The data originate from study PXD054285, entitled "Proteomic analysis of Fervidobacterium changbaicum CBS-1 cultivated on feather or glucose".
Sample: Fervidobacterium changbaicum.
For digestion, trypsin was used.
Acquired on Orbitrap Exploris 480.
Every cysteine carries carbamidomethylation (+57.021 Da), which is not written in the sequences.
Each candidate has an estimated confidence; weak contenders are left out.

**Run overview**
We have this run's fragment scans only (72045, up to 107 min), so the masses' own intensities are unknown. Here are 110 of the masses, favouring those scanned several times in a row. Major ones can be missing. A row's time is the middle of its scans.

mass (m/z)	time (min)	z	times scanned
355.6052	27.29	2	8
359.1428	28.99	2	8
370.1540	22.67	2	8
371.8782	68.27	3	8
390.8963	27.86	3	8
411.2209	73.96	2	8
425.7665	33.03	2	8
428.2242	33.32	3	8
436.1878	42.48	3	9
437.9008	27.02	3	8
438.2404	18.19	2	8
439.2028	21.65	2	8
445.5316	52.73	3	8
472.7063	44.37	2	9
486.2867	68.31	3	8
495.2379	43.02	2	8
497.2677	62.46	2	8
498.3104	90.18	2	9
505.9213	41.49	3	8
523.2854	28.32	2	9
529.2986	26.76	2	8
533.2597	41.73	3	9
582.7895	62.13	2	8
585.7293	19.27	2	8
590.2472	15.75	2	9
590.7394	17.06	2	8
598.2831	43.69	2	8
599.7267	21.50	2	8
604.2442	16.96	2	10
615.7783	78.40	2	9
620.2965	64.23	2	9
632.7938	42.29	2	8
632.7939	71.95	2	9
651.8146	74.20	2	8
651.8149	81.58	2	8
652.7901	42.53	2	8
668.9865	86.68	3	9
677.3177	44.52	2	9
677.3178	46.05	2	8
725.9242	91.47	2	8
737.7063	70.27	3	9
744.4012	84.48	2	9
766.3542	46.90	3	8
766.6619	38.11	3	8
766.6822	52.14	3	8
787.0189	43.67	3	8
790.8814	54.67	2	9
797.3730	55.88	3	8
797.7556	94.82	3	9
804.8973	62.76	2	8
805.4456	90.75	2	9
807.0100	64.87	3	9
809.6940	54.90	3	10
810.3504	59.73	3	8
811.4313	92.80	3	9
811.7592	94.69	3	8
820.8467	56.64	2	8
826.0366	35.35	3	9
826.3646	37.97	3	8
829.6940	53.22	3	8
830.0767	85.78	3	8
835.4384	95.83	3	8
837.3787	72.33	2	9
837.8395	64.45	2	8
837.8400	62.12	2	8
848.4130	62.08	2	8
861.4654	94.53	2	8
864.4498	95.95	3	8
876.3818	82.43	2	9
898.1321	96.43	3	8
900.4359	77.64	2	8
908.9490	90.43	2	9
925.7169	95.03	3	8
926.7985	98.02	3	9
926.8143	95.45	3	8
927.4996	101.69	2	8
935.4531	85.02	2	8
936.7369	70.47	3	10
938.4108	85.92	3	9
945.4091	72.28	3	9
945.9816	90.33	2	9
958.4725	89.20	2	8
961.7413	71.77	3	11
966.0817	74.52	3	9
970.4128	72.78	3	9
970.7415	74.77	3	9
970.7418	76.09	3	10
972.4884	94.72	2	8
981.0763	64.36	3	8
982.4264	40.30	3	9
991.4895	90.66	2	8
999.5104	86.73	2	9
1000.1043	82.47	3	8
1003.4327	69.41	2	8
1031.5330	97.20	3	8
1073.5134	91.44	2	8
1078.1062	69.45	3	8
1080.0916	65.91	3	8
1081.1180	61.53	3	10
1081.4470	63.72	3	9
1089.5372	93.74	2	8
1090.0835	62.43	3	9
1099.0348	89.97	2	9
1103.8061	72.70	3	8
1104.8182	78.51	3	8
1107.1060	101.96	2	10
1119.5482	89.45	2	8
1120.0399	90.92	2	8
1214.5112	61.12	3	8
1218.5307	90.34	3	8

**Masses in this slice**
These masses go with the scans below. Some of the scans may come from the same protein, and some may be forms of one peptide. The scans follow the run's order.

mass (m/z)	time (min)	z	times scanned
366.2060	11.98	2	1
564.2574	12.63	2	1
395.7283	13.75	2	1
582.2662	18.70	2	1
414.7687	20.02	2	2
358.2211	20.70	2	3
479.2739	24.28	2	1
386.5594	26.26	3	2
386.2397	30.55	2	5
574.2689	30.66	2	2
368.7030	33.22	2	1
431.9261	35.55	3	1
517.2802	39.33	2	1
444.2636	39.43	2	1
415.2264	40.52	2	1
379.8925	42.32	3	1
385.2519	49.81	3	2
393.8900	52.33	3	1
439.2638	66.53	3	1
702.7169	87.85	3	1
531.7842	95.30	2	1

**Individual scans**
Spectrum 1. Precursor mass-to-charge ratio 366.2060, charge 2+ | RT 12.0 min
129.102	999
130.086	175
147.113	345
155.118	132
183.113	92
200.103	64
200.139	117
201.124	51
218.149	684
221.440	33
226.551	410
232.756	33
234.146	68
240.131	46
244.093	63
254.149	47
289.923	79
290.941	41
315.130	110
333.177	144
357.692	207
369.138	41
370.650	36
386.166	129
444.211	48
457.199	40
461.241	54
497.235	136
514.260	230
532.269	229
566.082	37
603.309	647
Putative peptide: KAAQDAK 99%
Fragment matches: 129.10 y1-H2O | 130.09 y1-NH3 | 147.11 y1 | 183.11 b2-NH3 | 200.10 int AQ | 200.14 b2 | 201.12 y2-NH3 | 218.15 y2 | 244.09 int QD | 254.15 b3-NH3 | 315.13 int AQD | 333.18 y3 | 357.69 prec-NH3++ | 386.17 int AAQD | 444.21 y4-NH3 | 497.24 b5-NH3 | 514.26 b5 | 532.27 y5 | 603.31 y6

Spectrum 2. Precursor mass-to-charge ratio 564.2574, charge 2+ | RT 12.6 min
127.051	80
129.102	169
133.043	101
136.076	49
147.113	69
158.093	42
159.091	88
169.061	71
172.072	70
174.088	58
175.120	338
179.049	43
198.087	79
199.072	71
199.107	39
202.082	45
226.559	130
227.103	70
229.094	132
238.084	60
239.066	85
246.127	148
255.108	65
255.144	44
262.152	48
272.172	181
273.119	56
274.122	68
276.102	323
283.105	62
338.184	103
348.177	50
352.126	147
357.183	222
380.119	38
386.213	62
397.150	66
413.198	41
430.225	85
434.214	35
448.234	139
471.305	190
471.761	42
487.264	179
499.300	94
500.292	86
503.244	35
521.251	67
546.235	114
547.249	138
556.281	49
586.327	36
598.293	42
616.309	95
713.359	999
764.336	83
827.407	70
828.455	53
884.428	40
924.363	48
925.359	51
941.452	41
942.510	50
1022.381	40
Putative peptide: EGGGNPETNPR 99%
Fragment matches: 158.09 y1-NH3 | 169.06 b2-H2O | 172.07 int GGG | 175.12 y1 | 229.09 int GGN | 255.14 y2-NH3 | 272.17 y2 | 283.11 b4-H2O | 348.18 y6-H2O++ | 357.18 y6++ | 386.21 y3 | 397.15 b5-H2O | 487.26 y4 | 598.29 y5-H2O | 616.31 y5 | 713.36 y6 | 827.41 y7 | 884.43 y8 | 941.45 y9

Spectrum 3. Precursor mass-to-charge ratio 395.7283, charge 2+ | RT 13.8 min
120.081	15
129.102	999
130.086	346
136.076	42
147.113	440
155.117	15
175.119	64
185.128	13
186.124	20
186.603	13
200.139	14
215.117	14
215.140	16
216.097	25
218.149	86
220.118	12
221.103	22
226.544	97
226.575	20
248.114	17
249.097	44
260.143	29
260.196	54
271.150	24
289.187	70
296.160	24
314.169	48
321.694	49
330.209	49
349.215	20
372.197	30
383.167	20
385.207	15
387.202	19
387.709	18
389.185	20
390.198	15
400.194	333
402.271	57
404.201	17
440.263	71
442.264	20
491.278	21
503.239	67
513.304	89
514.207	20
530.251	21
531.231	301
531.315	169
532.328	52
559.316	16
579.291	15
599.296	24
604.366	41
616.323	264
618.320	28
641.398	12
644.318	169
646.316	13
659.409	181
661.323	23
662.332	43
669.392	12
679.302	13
Putative peptide: MKELAAK 99%
Fragment matches: 129.10 y1-H2O | 130.09 y1-NH3 | 147.11 y1 | 200.14 y2-H2O | 218.15 y2 | 260.14 b2 | 289.19 y3 | 296.16 int ELA-H2O | 314.17 int ELA | 321.69 y6-NH3++ | 330.21 y6++ | 385.21 int ELAA | 389.19 b3 | 402.27 y4 | 442.26 int KELA | 513.30 y5-H2O | 531.32 y5 | 641.40 y6-H2O | 659.41 y6

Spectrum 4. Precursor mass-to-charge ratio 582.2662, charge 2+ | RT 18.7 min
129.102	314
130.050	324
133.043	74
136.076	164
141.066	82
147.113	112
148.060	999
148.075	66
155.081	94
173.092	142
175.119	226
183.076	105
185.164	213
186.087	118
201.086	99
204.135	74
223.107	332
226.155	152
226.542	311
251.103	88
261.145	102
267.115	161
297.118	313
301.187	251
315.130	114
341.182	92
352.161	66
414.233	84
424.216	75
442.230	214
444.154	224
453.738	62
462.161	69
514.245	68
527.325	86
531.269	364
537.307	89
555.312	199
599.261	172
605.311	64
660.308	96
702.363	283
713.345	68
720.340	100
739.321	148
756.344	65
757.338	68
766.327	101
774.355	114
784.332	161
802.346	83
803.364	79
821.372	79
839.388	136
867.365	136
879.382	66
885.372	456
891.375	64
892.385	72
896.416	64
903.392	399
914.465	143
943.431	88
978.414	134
Putative peptide: EANM(ox)PKDTIE 99%
Fragment matches: 130.05 y1-H2O | 148.06 y1 | 173.09 a2 | 183.08 b2-H2O | 201.09 b2 | 261.15 y2 | 297.12 b3-H2O | 315.13 b3 | 341.18 int PKD | 442.23 int PKDT | 444.15 b4-H2O | 462.16 b4 | 555.31 int PKDTI | 605.31 y5 | 702.36 y6 | 784.33 b7-H2O | 802.35 b7 | 839.39 b8-CH4SO | 885.37 b8-H2O | 903.39 b8

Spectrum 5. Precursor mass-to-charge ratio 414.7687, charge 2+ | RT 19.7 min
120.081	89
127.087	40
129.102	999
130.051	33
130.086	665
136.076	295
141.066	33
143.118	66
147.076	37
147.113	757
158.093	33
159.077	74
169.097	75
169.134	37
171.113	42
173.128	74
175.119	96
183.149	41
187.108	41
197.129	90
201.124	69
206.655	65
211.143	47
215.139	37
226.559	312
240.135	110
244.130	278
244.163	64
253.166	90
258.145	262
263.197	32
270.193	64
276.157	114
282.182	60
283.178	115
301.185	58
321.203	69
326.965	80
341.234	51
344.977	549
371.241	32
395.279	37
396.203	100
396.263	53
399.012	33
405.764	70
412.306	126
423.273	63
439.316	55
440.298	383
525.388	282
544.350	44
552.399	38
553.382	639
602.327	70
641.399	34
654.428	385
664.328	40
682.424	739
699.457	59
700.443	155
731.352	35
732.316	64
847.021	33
Putative peptide: LRAVLEK 95%
Fragment matches: 129.10 y1-H2O | 130.09 y1-NH3 | 143.12 int AV-CO | 147.11 y1 | 171.11 int AV | 253.17 b2-NH3 | 258.15 y2-H2O | 270.19 b2 | 276.16 y2 | 341.23 b3 | 405.76 prec-H2O++ | 412.31 a4 | 423.27 b4-NH3 | 440.30 b4 | 525.39 a5 | 553.38 b5 | 654.43 a6 | 682.42 b6

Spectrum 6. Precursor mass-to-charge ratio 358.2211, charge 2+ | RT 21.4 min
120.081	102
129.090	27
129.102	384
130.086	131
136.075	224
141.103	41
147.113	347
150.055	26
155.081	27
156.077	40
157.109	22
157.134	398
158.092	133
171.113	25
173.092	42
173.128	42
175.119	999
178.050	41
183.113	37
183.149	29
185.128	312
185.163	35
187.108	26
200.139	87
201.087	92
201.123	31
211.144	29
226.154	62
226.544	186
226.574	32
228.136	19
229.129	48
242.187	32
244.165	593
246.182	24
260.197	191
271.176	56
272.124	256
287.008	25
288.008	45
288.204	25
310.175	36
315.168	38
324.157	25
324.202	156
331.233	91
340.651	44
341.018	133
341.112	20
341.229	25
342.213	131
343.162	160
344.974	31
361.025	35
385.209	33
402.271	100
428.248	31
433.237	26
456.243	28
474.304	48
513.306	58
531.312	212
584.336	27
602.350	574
Putative peptide: IAEAALK 99%
Fragment matches: 129.10 y1-H2O | 130.09 y1-NH3 | 147.11 y1 | 157.13 a2 | 185.13 b2 | 242.19 y2-H2O | 260.20 y2 | 272.12 int AEA | 331.23 y3 | 343.16 int AEAA | 385.21 b4 | 402.27 y4 | 428.25 a5 | 456.24 b5 | 513.31 y5-H2O | 531.31 y5 | 584.34 y6-H2O | 602.35 y6

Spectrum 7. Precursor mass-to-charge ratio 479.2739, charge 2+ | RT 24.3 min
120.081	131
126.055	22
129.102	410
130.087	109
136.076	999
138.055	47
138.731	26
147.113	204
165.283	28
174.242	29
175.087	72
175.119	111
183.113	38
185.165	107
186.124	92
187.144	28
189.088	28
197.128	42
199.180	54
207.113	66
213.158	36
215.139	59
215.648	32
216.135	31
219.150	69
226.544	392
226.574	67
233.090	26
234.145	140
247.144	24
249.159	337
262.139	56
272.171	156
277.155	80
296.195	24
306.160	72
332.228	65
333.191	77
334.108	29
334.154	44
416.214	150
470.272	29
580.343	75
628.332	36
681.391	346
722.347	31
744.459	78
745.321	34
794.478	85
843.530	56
Putative peptide: YLTTFGKK 80%
Fragment matches: 120.08 Imm-F | 129.10 y1-H2O | 130.09 y1-NH3 | 136.08 Imm-Y | 147.11 y1 | 186.12 int GK | 187.14 int LT-CO | 197.13 int LT-H2O | 215.14 int LT | 249.16 a2 | 277.16 b2 | 332.23 y3 | 333.19 int FGK | 470.27 prec-H2O++ | 580.34 y5 | 681.39 y6 | 794.48 y7

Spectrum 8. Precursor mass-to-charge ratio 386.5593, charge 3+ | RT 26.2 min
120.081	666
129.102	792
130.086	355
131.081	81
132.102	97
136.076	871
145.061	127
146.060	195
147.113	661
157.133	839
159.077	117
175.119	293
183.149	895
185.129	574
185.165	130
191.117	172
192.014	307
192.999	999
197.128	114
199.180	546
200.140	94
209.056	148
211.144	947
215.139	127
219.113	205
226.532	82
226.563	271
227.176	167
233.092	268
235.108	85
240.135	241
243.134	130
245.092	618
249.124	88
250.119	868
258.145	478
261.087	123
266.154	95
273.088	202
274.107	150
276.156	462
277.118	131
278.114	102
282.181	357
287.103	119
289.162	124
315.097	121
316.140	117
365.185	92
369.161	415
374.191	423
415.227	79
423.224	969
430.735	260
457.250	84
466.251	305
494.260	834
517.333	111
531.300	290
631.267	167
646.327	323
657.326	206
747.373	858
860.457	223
Putative peptide: ILALTDNKNR 99%
Fragment matches: 175.12 y1 | 199.18 a2 | 227.18 b2 | 266.15 y4++ | 289.16 y2 | 365.19 y6-H2O++ | 374.19 y6++ | 430.74 y7++ | 457.25 y8-H2O++ | 466.25 y8++ | 531.30 y4 | 646.33 y5 | 747.37 y6 | 860.46 y7

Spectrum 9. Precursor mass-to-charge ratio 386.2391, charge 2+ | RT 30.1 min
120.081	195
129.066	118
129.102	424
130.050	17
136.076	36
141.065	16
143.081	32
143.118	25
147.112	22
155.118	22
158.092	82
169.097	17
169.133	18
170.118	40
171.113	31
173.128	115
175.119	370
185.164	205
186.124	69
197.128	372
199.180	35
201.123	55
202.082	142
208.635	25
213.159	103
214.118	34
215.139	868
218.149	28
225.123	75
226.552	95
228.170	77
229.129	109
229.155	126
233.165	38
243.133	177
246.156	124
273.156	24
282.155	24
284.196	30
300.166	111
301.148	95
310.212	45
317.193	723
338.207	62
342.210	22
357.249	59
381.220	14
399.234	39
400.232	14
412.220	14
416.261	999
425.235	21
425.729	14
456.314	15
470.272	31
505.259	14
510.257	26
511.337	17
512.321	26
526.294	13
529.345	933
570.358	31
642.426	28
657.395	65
Putative peptide: EIIVAAR 99%
Fragment matches: 143.08 int AA | 143.12 int VA-CO | 158.09 y1-NH3 | 171.11 int VA | 175.12 y1 | 185.16 int IV-CO | 208.64 y4++ | 213.16 int IV | 215.14 a2 | 225.12 b2-H2O | 229.13 y2-NH3 | 243.13 b2 | 246.16 y2 | 284.20 int IVA | 300.17 y3-NH3 | 317.19 y3 | 338.21 b3-H2O | 399.23 y4-NH3 | 416.26 y4 | 512.32 y5-NH3 | 529.35 y5 | 642.43 y6

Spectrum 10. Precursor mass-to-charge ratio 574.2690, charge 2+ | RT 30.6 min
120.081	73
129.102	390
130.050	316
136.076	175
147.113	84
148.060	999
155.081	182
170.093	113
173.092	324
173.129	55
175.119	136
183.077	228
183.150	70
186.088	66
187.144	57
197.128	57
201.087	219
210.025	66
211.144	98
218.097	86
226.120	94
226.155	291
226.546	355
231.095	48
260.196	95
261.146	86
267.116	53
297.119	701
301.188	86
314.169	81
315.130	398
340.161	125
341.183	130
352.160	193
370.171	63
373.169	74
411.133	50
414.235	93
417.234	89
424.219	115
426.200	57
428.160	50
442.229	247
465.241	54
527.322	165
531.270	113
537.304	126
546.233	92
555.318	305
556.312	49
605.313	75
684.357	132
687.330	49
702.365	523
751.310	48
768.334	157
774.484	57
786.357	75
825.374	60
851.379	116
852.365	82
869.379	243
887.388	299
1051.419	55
Against scan 4, the neutral mass is about 15.99 Da lighter. The peaks in common include that scan's b2, b3, y1, y2, y5 and y6. Shifted by that mass: scan 4's b8 to 887.39.
Putative peptide: EANMPKDTIE 99%
Fragment matches: 130.05 y1-H2O | 148.06 y1 | 173.09 a2 | 183.08 b2-H2O | 186.09 int AN | 201.09 b2 | 226.16 int PK | 261.15 y2 | 297.12 b3-H2O | 315.13 b3 | 341.18 int PKD | 428.16 b4-H2O | 442.23 int PKDT | 605.31 y5 | 684.36 y6-H2O | 702.37 y6 | 768.33 b7-H2O | 869.38 b8-H2O | 887.39 b8

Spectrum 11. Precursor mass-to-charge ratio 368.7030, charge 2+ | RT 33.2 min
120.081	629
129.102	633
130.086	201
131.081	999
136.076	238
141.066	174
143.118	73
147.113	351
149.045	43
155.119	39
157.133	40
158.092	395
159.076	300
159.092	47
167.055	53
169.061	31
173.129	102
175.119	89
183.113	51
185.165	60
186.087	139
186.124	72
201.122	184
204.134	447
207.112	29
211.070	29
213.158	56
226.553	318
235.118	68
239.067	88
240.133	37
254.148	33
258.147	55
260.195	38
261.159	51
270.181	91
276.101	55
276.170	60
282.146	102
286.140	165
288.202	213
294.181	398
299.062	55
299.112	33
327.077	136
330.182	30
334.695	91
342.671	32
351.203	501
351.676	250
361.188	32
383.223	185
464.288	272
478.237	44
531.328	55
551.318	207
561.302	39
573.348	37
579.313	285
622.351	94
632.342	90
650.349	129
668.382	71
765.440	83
Putative peptide: NASIFGK 99%
Fragment matches: 120.08 Imm-F | 129.10 y1-H2O | 130.09 y1-NH3 | 147.11 y1 | 158.09 a2 | 169.06 b2-NH3 | 186.09 b2 | 186.12 y2-H2O | 204.13 y2 | 351.20 y3 | 464.29 y4 | 551.32 y5 | 622.35 y6

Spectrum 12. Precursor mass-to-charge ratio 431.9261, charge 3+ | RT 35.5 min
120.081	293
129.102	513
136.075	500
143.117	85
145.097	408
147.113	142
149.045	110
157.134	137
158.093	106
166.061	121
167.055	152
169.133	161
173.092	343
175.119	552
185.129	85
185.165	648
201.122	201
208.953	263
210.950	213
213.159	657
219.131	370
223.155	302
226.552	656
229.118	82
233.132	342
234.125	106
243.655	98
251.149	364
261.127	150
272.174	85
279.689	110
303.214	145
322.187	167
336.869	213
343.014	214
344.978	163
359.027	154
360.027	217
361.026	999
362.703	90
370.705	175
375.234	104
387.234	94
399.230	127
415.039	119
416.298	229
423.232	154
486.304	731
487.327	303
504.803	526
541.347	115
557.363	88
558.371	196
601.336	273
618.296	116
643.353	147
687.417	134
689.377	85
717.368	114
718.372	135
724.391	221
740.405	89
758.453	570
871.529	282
Putative peptide: TAIHIAEAALKR 99%
Fragment matches: 145.10 a2 | 158.09 y1-NH3 | 173.09 b2 | 175.12 y1 | 279.69 y5++ | 303.21 y2 | 322.19 int AIH | 336.87 y9+++ | 416.30 y3 | 423.23 b4 | 504.80 y9++ | 541.35 y5-NH3 | 558.37 y5 | 687.42 y6 | 758.45 y7 | 871.53 y8

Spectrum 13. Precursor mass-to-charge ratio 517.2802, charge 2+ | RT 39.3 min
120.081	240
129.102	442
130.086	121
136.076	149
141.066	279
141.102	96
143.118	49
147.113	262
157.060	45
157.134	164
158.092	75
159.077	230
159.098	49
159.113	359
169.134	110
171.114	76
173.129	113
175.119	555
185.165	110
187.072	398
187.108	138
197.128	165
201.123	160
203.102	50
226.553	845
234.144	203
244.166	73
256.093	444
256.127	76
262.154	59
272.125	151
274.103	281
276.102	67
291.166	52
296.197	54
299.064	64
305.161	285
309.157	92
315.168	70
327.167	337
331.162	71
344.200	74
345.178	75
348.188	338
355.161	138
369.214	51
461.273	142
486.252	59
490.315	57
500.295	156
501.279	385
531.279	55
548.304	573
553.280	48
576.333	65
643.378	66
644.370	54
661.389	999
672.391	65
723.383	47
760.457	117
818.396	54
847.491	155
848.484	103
Putative peptide: ADSVLSINSK 99%
Fragment matches: 129.10 y1-H2O | 130.09 y1-NH3 | 147.11 y1 | 159.08 a2 | 159.11 int SV-CO | 173.13 int LS-CO | 187.07 b2 | 187.11 int SV | 201.12 int LS | 234.14 y2 | 256.09 b3-H2O | 274.10 b3 | 315.17 int SIN | 331.16 y3-NH3 | 348.19 y3 | 355.16 b4-H2O | 461.27 y4 | 486.25 b5 | 531.28 y5-NH3 | 548.30 y5 | 643.38 y6-H2O | 661.39 y6 | 760.46 y7 | 847.49 y8

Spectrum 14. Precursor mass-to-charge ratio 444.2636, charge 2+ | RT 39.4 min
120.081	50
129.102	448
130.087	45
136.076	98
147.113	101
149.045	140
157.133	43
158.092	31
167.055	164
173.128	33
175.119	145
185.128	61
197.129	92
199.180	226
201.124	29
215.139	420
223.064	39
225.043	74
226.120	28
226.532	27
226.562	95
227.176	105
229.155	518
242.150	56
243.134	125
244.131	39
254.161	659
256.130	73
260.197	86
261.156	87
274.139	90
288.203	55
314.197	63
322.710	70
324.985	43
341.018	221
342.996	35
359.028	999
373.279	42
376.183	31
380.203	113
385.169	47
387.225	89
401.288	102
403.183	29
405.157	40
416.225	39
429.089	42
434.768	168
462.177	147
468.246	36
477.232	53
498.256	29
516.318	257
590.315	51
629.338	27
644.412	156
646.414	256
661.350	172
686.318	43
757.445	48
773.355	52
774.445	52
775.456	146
Compared with scan 8, the neutral mass is about 270.14 Da lighter. The peaks in common include scan 8's b2. Shifted by that mass: that scan's y4 to 261.16 (y2 here), y5 to 376.18 (y3 here), y6 to 477.23 (y4 here), y7 to 590.32 (y5 here).
Putative peptide: ILALTDNK 90%
Fragment matches: 129.10 y1-H2O | 130.09 y1-NH3 | 147.11 y1 | 199.18 a2 | 227.18 b2 | 244.13 y2-NH3 | 261.16 y2 | 376.18 y3 | 477.23 y4 | 590.32 y5 | 661.35 y6

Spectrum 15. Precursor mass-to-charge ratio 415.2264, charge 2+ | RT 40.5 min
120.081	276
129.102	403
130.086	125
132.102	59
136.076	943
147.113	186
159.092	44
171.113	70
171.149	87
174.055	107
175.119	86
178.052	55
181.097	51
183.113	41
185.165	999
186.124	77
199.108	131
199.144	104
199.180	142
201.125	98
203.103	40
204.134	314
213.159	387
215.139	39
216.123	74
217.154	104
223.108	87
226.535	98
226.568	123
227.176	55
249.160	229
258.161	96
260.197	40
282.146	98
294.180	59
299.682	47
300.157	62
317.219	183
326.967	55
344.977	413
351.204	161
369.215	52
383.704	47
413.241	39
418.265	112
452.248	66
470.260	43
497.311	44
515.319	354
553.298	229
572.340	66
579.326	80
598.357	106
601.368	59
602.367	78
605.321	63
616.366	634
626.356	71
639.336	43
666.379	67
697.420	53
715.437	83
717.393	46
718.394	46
Putative peptide: YLTTFGK 99%
Fragment matches: 120.08 Imm-F | 129.10 y1-H2O | 130.09 y1-NH3 | 136.08 Imm-Y | 147.11 y1 | 186.12 y2-H2O | 204.13 y2 | 249.16 a2 | 351.20 y3 | 452.25 y4 | 553.30 y5 | 666.38 y6

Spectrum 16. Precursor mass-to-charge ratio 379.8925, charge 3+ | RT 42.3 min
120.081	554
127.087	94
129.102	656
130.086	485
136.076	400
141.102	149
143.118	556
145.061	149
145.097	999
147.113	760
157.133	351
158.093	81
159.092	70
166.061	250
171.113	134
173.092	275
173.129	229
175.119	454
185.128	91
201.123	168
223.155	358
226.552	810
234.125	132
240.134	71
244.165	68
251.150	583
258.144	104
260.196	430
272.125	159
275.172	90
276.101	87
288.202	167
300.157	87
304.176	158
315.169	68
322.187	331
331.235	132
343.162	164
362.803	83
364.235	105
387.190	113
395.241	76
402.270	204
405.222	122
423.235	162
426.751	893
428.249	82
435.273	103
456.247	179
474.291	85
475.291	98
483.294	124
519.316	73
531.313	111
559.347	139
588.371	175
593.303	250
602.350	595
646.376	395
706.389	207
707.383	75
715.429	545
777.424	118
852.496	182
Against scan 12, the neutral mass is about 156.10 Da lighter. Recurring here: scan 12's b2 and b4. Moved by the same mass: scan 12's y2 to 147.11 (y1 here), y3 to 260.20 (y2 here), y5 to 402.27 (y4 here), y6 to 531.31 (y5 here), y7 to 602.35 (y6 here).
Putative peptide: TAIHIAEAALK 99%
Fragment matches: 129.10 y1-H2O | 130.09 y1-NH3 | 145.10 a2 | 147.11 y1 | 173.09 b2 | 260.20 y2 | 272.13 int AEA | 322.19 int AIH | 331.24 y3 | 343.16 int AEAA | 364.24 int IHI | 395.24 a4 | 402.27 y4 | 405.22 b4-H2O | 423.24 b4 | 426.75 y8++ | 435.27 int AIHI | 474.29 y9-H2O++ | 483.29 y9++ | 531.31 y5 | 602.35 y6 | 715.43 y7 | 852.50 y8

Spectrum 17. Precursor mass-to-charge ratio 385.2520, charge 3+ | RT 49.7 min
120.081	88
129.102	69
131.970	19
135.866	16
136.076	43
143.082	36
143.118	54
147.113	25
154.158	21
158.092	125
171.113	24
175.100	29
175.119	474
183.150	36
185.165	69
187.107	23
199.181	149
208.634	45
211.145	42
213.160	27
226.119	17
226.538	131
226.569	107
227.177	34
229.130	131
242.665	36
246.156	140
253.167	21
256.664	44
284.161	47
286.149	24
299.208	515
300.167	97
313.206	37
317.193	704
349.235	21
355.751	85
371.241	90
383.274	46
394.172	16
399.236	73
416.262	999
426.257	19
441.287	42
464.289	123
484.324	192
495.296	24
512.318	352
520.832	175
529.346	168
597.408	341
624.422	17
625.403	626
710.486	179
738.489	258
Compared with scan 9, this peptide measures about 382.27 Da heavier. The peaks in common include that scan's y1, y2, y3, y4, y4++ and y5. Shifted by that mass: that scan's b2 to 625.40 (b5 here).
Putative peptide: LIREIIVAAR 99%
Fragment matches: 143.08 int AA | 143.12 int VA-CO | 158.09 y1-NH3 | 171.11 int VA | 175.12 y1 | 185.17 int IV-CO | 199.18 a2 | 208.63 y4++ | 213.16 int IV | 227.18 b2 | 229.13 y2-NH3 | 246.16 y2 | 256.66 b4++ | 286.15 int RE | 300.17 y3-NH3 | 313.21 b5++ | 317.19 y3 | 383.27 b3 | 399.24 y4-NH3 | 416.26 y4 | 464.29 y8++ | 484.32 a4 | 495.30 b4-NH3 | 512.32 b4 | 520.83 y9++ | 529.35 y5 | 597.41 a5 | 625.40 b5 | 738.49 b6

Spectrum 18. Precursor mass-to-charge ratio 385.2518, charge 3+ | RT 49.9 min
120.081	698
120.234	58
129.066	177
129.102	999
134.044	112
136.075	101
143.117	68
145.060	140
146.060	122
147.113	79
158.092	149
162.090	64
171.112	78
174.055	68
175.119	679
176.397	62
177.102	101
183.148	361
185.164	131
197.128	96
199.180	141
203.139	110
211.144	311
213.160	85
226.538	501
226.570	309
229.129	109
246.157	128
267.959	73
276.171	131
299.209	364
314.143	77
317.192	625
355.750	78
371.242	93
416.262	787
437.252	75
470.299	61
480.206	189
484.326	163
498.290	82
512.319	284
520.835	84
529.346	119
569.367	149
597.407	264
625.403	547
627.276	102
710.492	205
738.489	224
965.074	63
Same precursor as scan 17 and at about the same time. Recurring here: that scan's b5, b6, y1, y2, y3, y4, y5 and y9++.
Putative peptide: LIREIIVAAR 99%
Fragment matches: 158.09 y1-NH3 | 175.12 y1 | 199.18 a2 | 229.13 y2-NH3 | 246.16 y2 | 317.19 y3 | 416.26 y4 | 484.33 a4 | 512.32 b4 | 520.84 y9++ | 529.35 y5 | 597.41 a5 | 625.40 b5 | 710.49 a6 | 738.49 b6

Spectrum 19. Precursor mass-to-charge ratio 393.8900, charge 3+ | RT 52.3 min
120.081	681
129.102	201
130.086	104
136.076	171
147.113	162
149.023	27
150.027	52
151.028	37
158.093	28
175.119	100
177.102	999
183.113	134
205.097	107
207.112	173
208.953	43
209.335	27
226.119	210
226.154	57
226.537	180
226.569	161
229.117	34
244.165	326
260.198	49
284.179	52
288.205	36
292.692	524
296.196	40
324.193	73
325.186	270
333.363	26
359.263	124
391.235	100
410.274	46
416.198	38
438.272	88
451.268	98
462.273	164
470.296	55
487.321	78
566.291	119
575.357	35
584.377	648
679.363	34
Putative peptide: no reliable match

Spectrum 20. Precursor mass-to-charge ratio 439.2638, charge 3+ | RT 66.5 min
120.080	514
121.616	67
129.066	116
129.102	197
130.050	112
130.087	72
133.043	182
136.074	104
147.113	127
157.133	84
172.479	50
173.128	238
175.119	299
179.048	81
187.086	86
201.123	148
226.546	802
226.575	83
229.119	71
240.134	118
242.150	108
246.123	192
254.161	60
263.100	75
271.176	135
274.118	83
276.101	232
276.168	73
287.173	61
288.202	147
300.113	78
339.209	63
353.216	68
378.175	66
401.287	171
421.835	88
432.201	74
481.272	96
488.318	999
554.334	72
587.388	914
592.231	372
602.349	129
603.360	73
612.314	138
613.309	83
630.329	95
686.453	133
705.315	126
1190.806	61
Putative peptide: EKIQMVVSILR 99%
Fragment matches: 175.12 y1 | 240.13 b2-H2O | 271.18 y2-NH3 | 288.20 y2 | 353.22 b3-H2O | 401.29 y3 | 481.27 b4-H2O | 488.32 y4 | 587.39 y5 | 612.31 b5-H2O | 613.31 b5-NH3 | 630.33 b5 | 686.45 y6

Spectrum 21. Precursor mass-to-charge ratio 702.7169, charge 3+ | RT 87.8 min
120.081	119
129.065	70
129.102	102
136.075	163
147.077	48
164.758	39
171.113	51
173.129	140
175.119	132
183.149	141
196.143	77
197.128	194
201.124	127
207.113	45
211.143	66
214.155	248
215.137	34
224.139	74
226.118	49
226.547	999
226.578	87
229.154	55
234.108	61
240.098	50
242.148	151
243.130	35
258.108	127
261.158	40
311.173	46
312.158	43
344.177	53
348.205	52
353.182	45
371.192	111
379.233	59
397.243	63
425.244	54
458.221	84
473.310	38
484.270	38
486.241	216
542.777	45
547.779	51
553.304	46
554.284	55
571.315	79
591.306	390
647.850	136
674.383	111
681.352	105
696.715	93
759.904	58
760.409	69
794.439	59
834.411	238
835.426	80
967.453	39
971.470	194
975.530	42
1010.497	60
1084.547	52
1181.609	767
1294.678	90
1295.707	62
Putative peptide: QLSIEQIIPLHCSGELIR 99%
Fragment matches: 173.13 int LS-CO | 175.12 y1 | 183.15 int IP-CO | 201.12 int LS | 211.14 int IP | 214.16 a2 | 224.14 b2-H2O | 240.10 int EQ-H2O | 242.15 b2 | 258.11 int EQ | 311.17 b3-H2O | 312.16 b3-NH3 | 348.21 int PLH | 353.18 int IEQ-H2O | 371.19 int IEQ | 425.24 b4-NH3 | 458.22 int SIEQ | 486.24 y8++ | 542.78 y9++ | 553.30 b5-H2O | 554.28 b5-NH3 | 571.32 b5 | 591.31 y10++ | 647.85 y11++ | 674.38 y6 | 681.35 b6-H2O | 696.72 prec-H2O+++ | 759.90 y13-NH3++ | 760.41 b13++ | 794.44 b7-H2O | 834.41 y7 | 971.47 y8 | 1084.55 y9 | 1181.61 y10 | 1294.68 y11

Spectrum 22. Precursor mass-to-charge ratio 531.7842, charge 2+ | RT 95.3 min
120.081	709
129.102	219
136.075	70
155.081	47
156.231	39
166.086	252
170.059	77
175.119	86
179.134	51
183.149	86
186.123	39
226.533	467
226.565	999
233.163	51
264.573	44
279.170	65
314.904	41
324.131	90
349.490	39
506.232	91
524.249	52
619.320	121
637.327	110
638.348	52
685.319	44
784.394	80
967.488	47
Putative peptide: GHEVTIFLF 99%
Fragment matches: 120.08 Imm-F | 166.09 y1 | 279.17 y2 | 324.13 b3 | 506.23 b5-H2O | 524.25 b5 | 619.32 b6-H2O | 637.33 b6 | 784.39 b7

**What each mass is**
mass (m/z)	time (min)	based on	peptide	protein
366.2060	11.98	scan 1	KAAQDAK	Probable transcriptional regulatory protein CBS1_04450 (A0ABX5QRP6)
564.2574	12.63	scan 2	EGGGNPETNPR	Probable transcriptional regulatory protein CBS1_04450 (A0ABX5QRP6)
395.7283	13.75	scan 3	MKELAAK	Sulfur reduction protein DsrE (A0ABX5QQG5)
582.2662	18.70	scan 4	EANM(ox)PKDTIE	Probable transcriptional regulatory protein CBS1_04450 (A0ABX5QRP6)
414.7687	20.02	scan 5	LRAVLEK	Probable transcriptional regulatory protein CBS1_04450 (A0ABX5QRP6)
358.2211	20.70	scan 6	IAEAALK	Sulfur reduction protein DsrE (A0ABX5QQG5)
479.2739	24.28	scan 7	YLTTFGKK (uncertain)	MBL fold metallo-hydrolase (A0ABX5QUB6), if the peptide is right
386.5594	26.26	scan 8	ILALTDNKNR	Probable transcriptional regulatory protein CBS1_04450 (A0ABX5QRP6)
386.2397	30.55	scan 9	EIIVAAR	Probable transcriptional regulatory protein CBS1_04450 (A0ABX5QRP6)
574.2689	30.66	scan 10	EANMPKDTIE	Probable transcriptional regulatory protein CBS1_04450 (A0ABX5QRP6)
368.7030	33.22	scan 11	NASIFGK	MBL fold metallo-hydrolase (A0ABX5QUB6)
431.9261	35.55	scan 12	TAIHIAEAALKR	Sulfur reduction protein DsrE (A0ABX5QQG5)
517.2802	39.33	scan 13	ADSVLSINSK	Sulfur reduction protein DsrE (A0ABX5QQG5)
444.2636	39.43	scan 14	ILALTDNK	Probable transcriptional regulatory protein CBS1_04450 (A0ABX5QRP6)
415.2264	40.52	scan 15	YLTTFGK	MBL fold metallo-hydrolase (A0ABX5QUB6)
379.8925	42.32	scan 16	TAIHIAEAALK	Sulfur reduction protein DsrE (A0ABX5QQG5)
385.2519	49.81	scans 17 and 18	LIREIIVAAR	Probable transcriptional regulatory protein CBS1_04450 (A0ABX5QRP6)
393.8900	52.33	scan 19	unknown	-
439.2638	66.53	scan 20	EKIQMVVSILR	MBL fold metallo-hydrolase (A0ABX5QUB6)
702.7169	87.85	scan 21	QLSIEQIIPLHCSGELIR	MBL fold metallo-hydrolase (A0ABX5QUB6)
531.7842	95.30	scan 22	GHEVTIFLF	Sulfur reduction protein DsrE (A0ABX5QQG5)

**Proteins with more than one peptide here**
- Scans 1, 2, 4, 5, 8, 9, 10, 14, 17 and 18: 8 peptides of Probable transcriptional regulatory protein CBS1_04450 (CBS1_04450, A0ABX5QRP6). These scans cover residues 14-20, 28-55, 58-67 and 99-108 of its 252 residues.
- Scans 3, 6, 12, 13, 16 and 22: 6 peptides of Sulfur reduction protein DsrE (CBS1_01890, A0ABX5QQG5). These scans cover residues 19-49 and 63-69 of its 117 residues.
- Scans 11, 15, 20 and 21: 4 peptides of MBL fold metallo-hydrolase (CBS1_10200, A0ABX5QUB6). These scans cover residues 58-64, 87-93 and 228-256 of its 260 residues. Scan 7 may belong here too.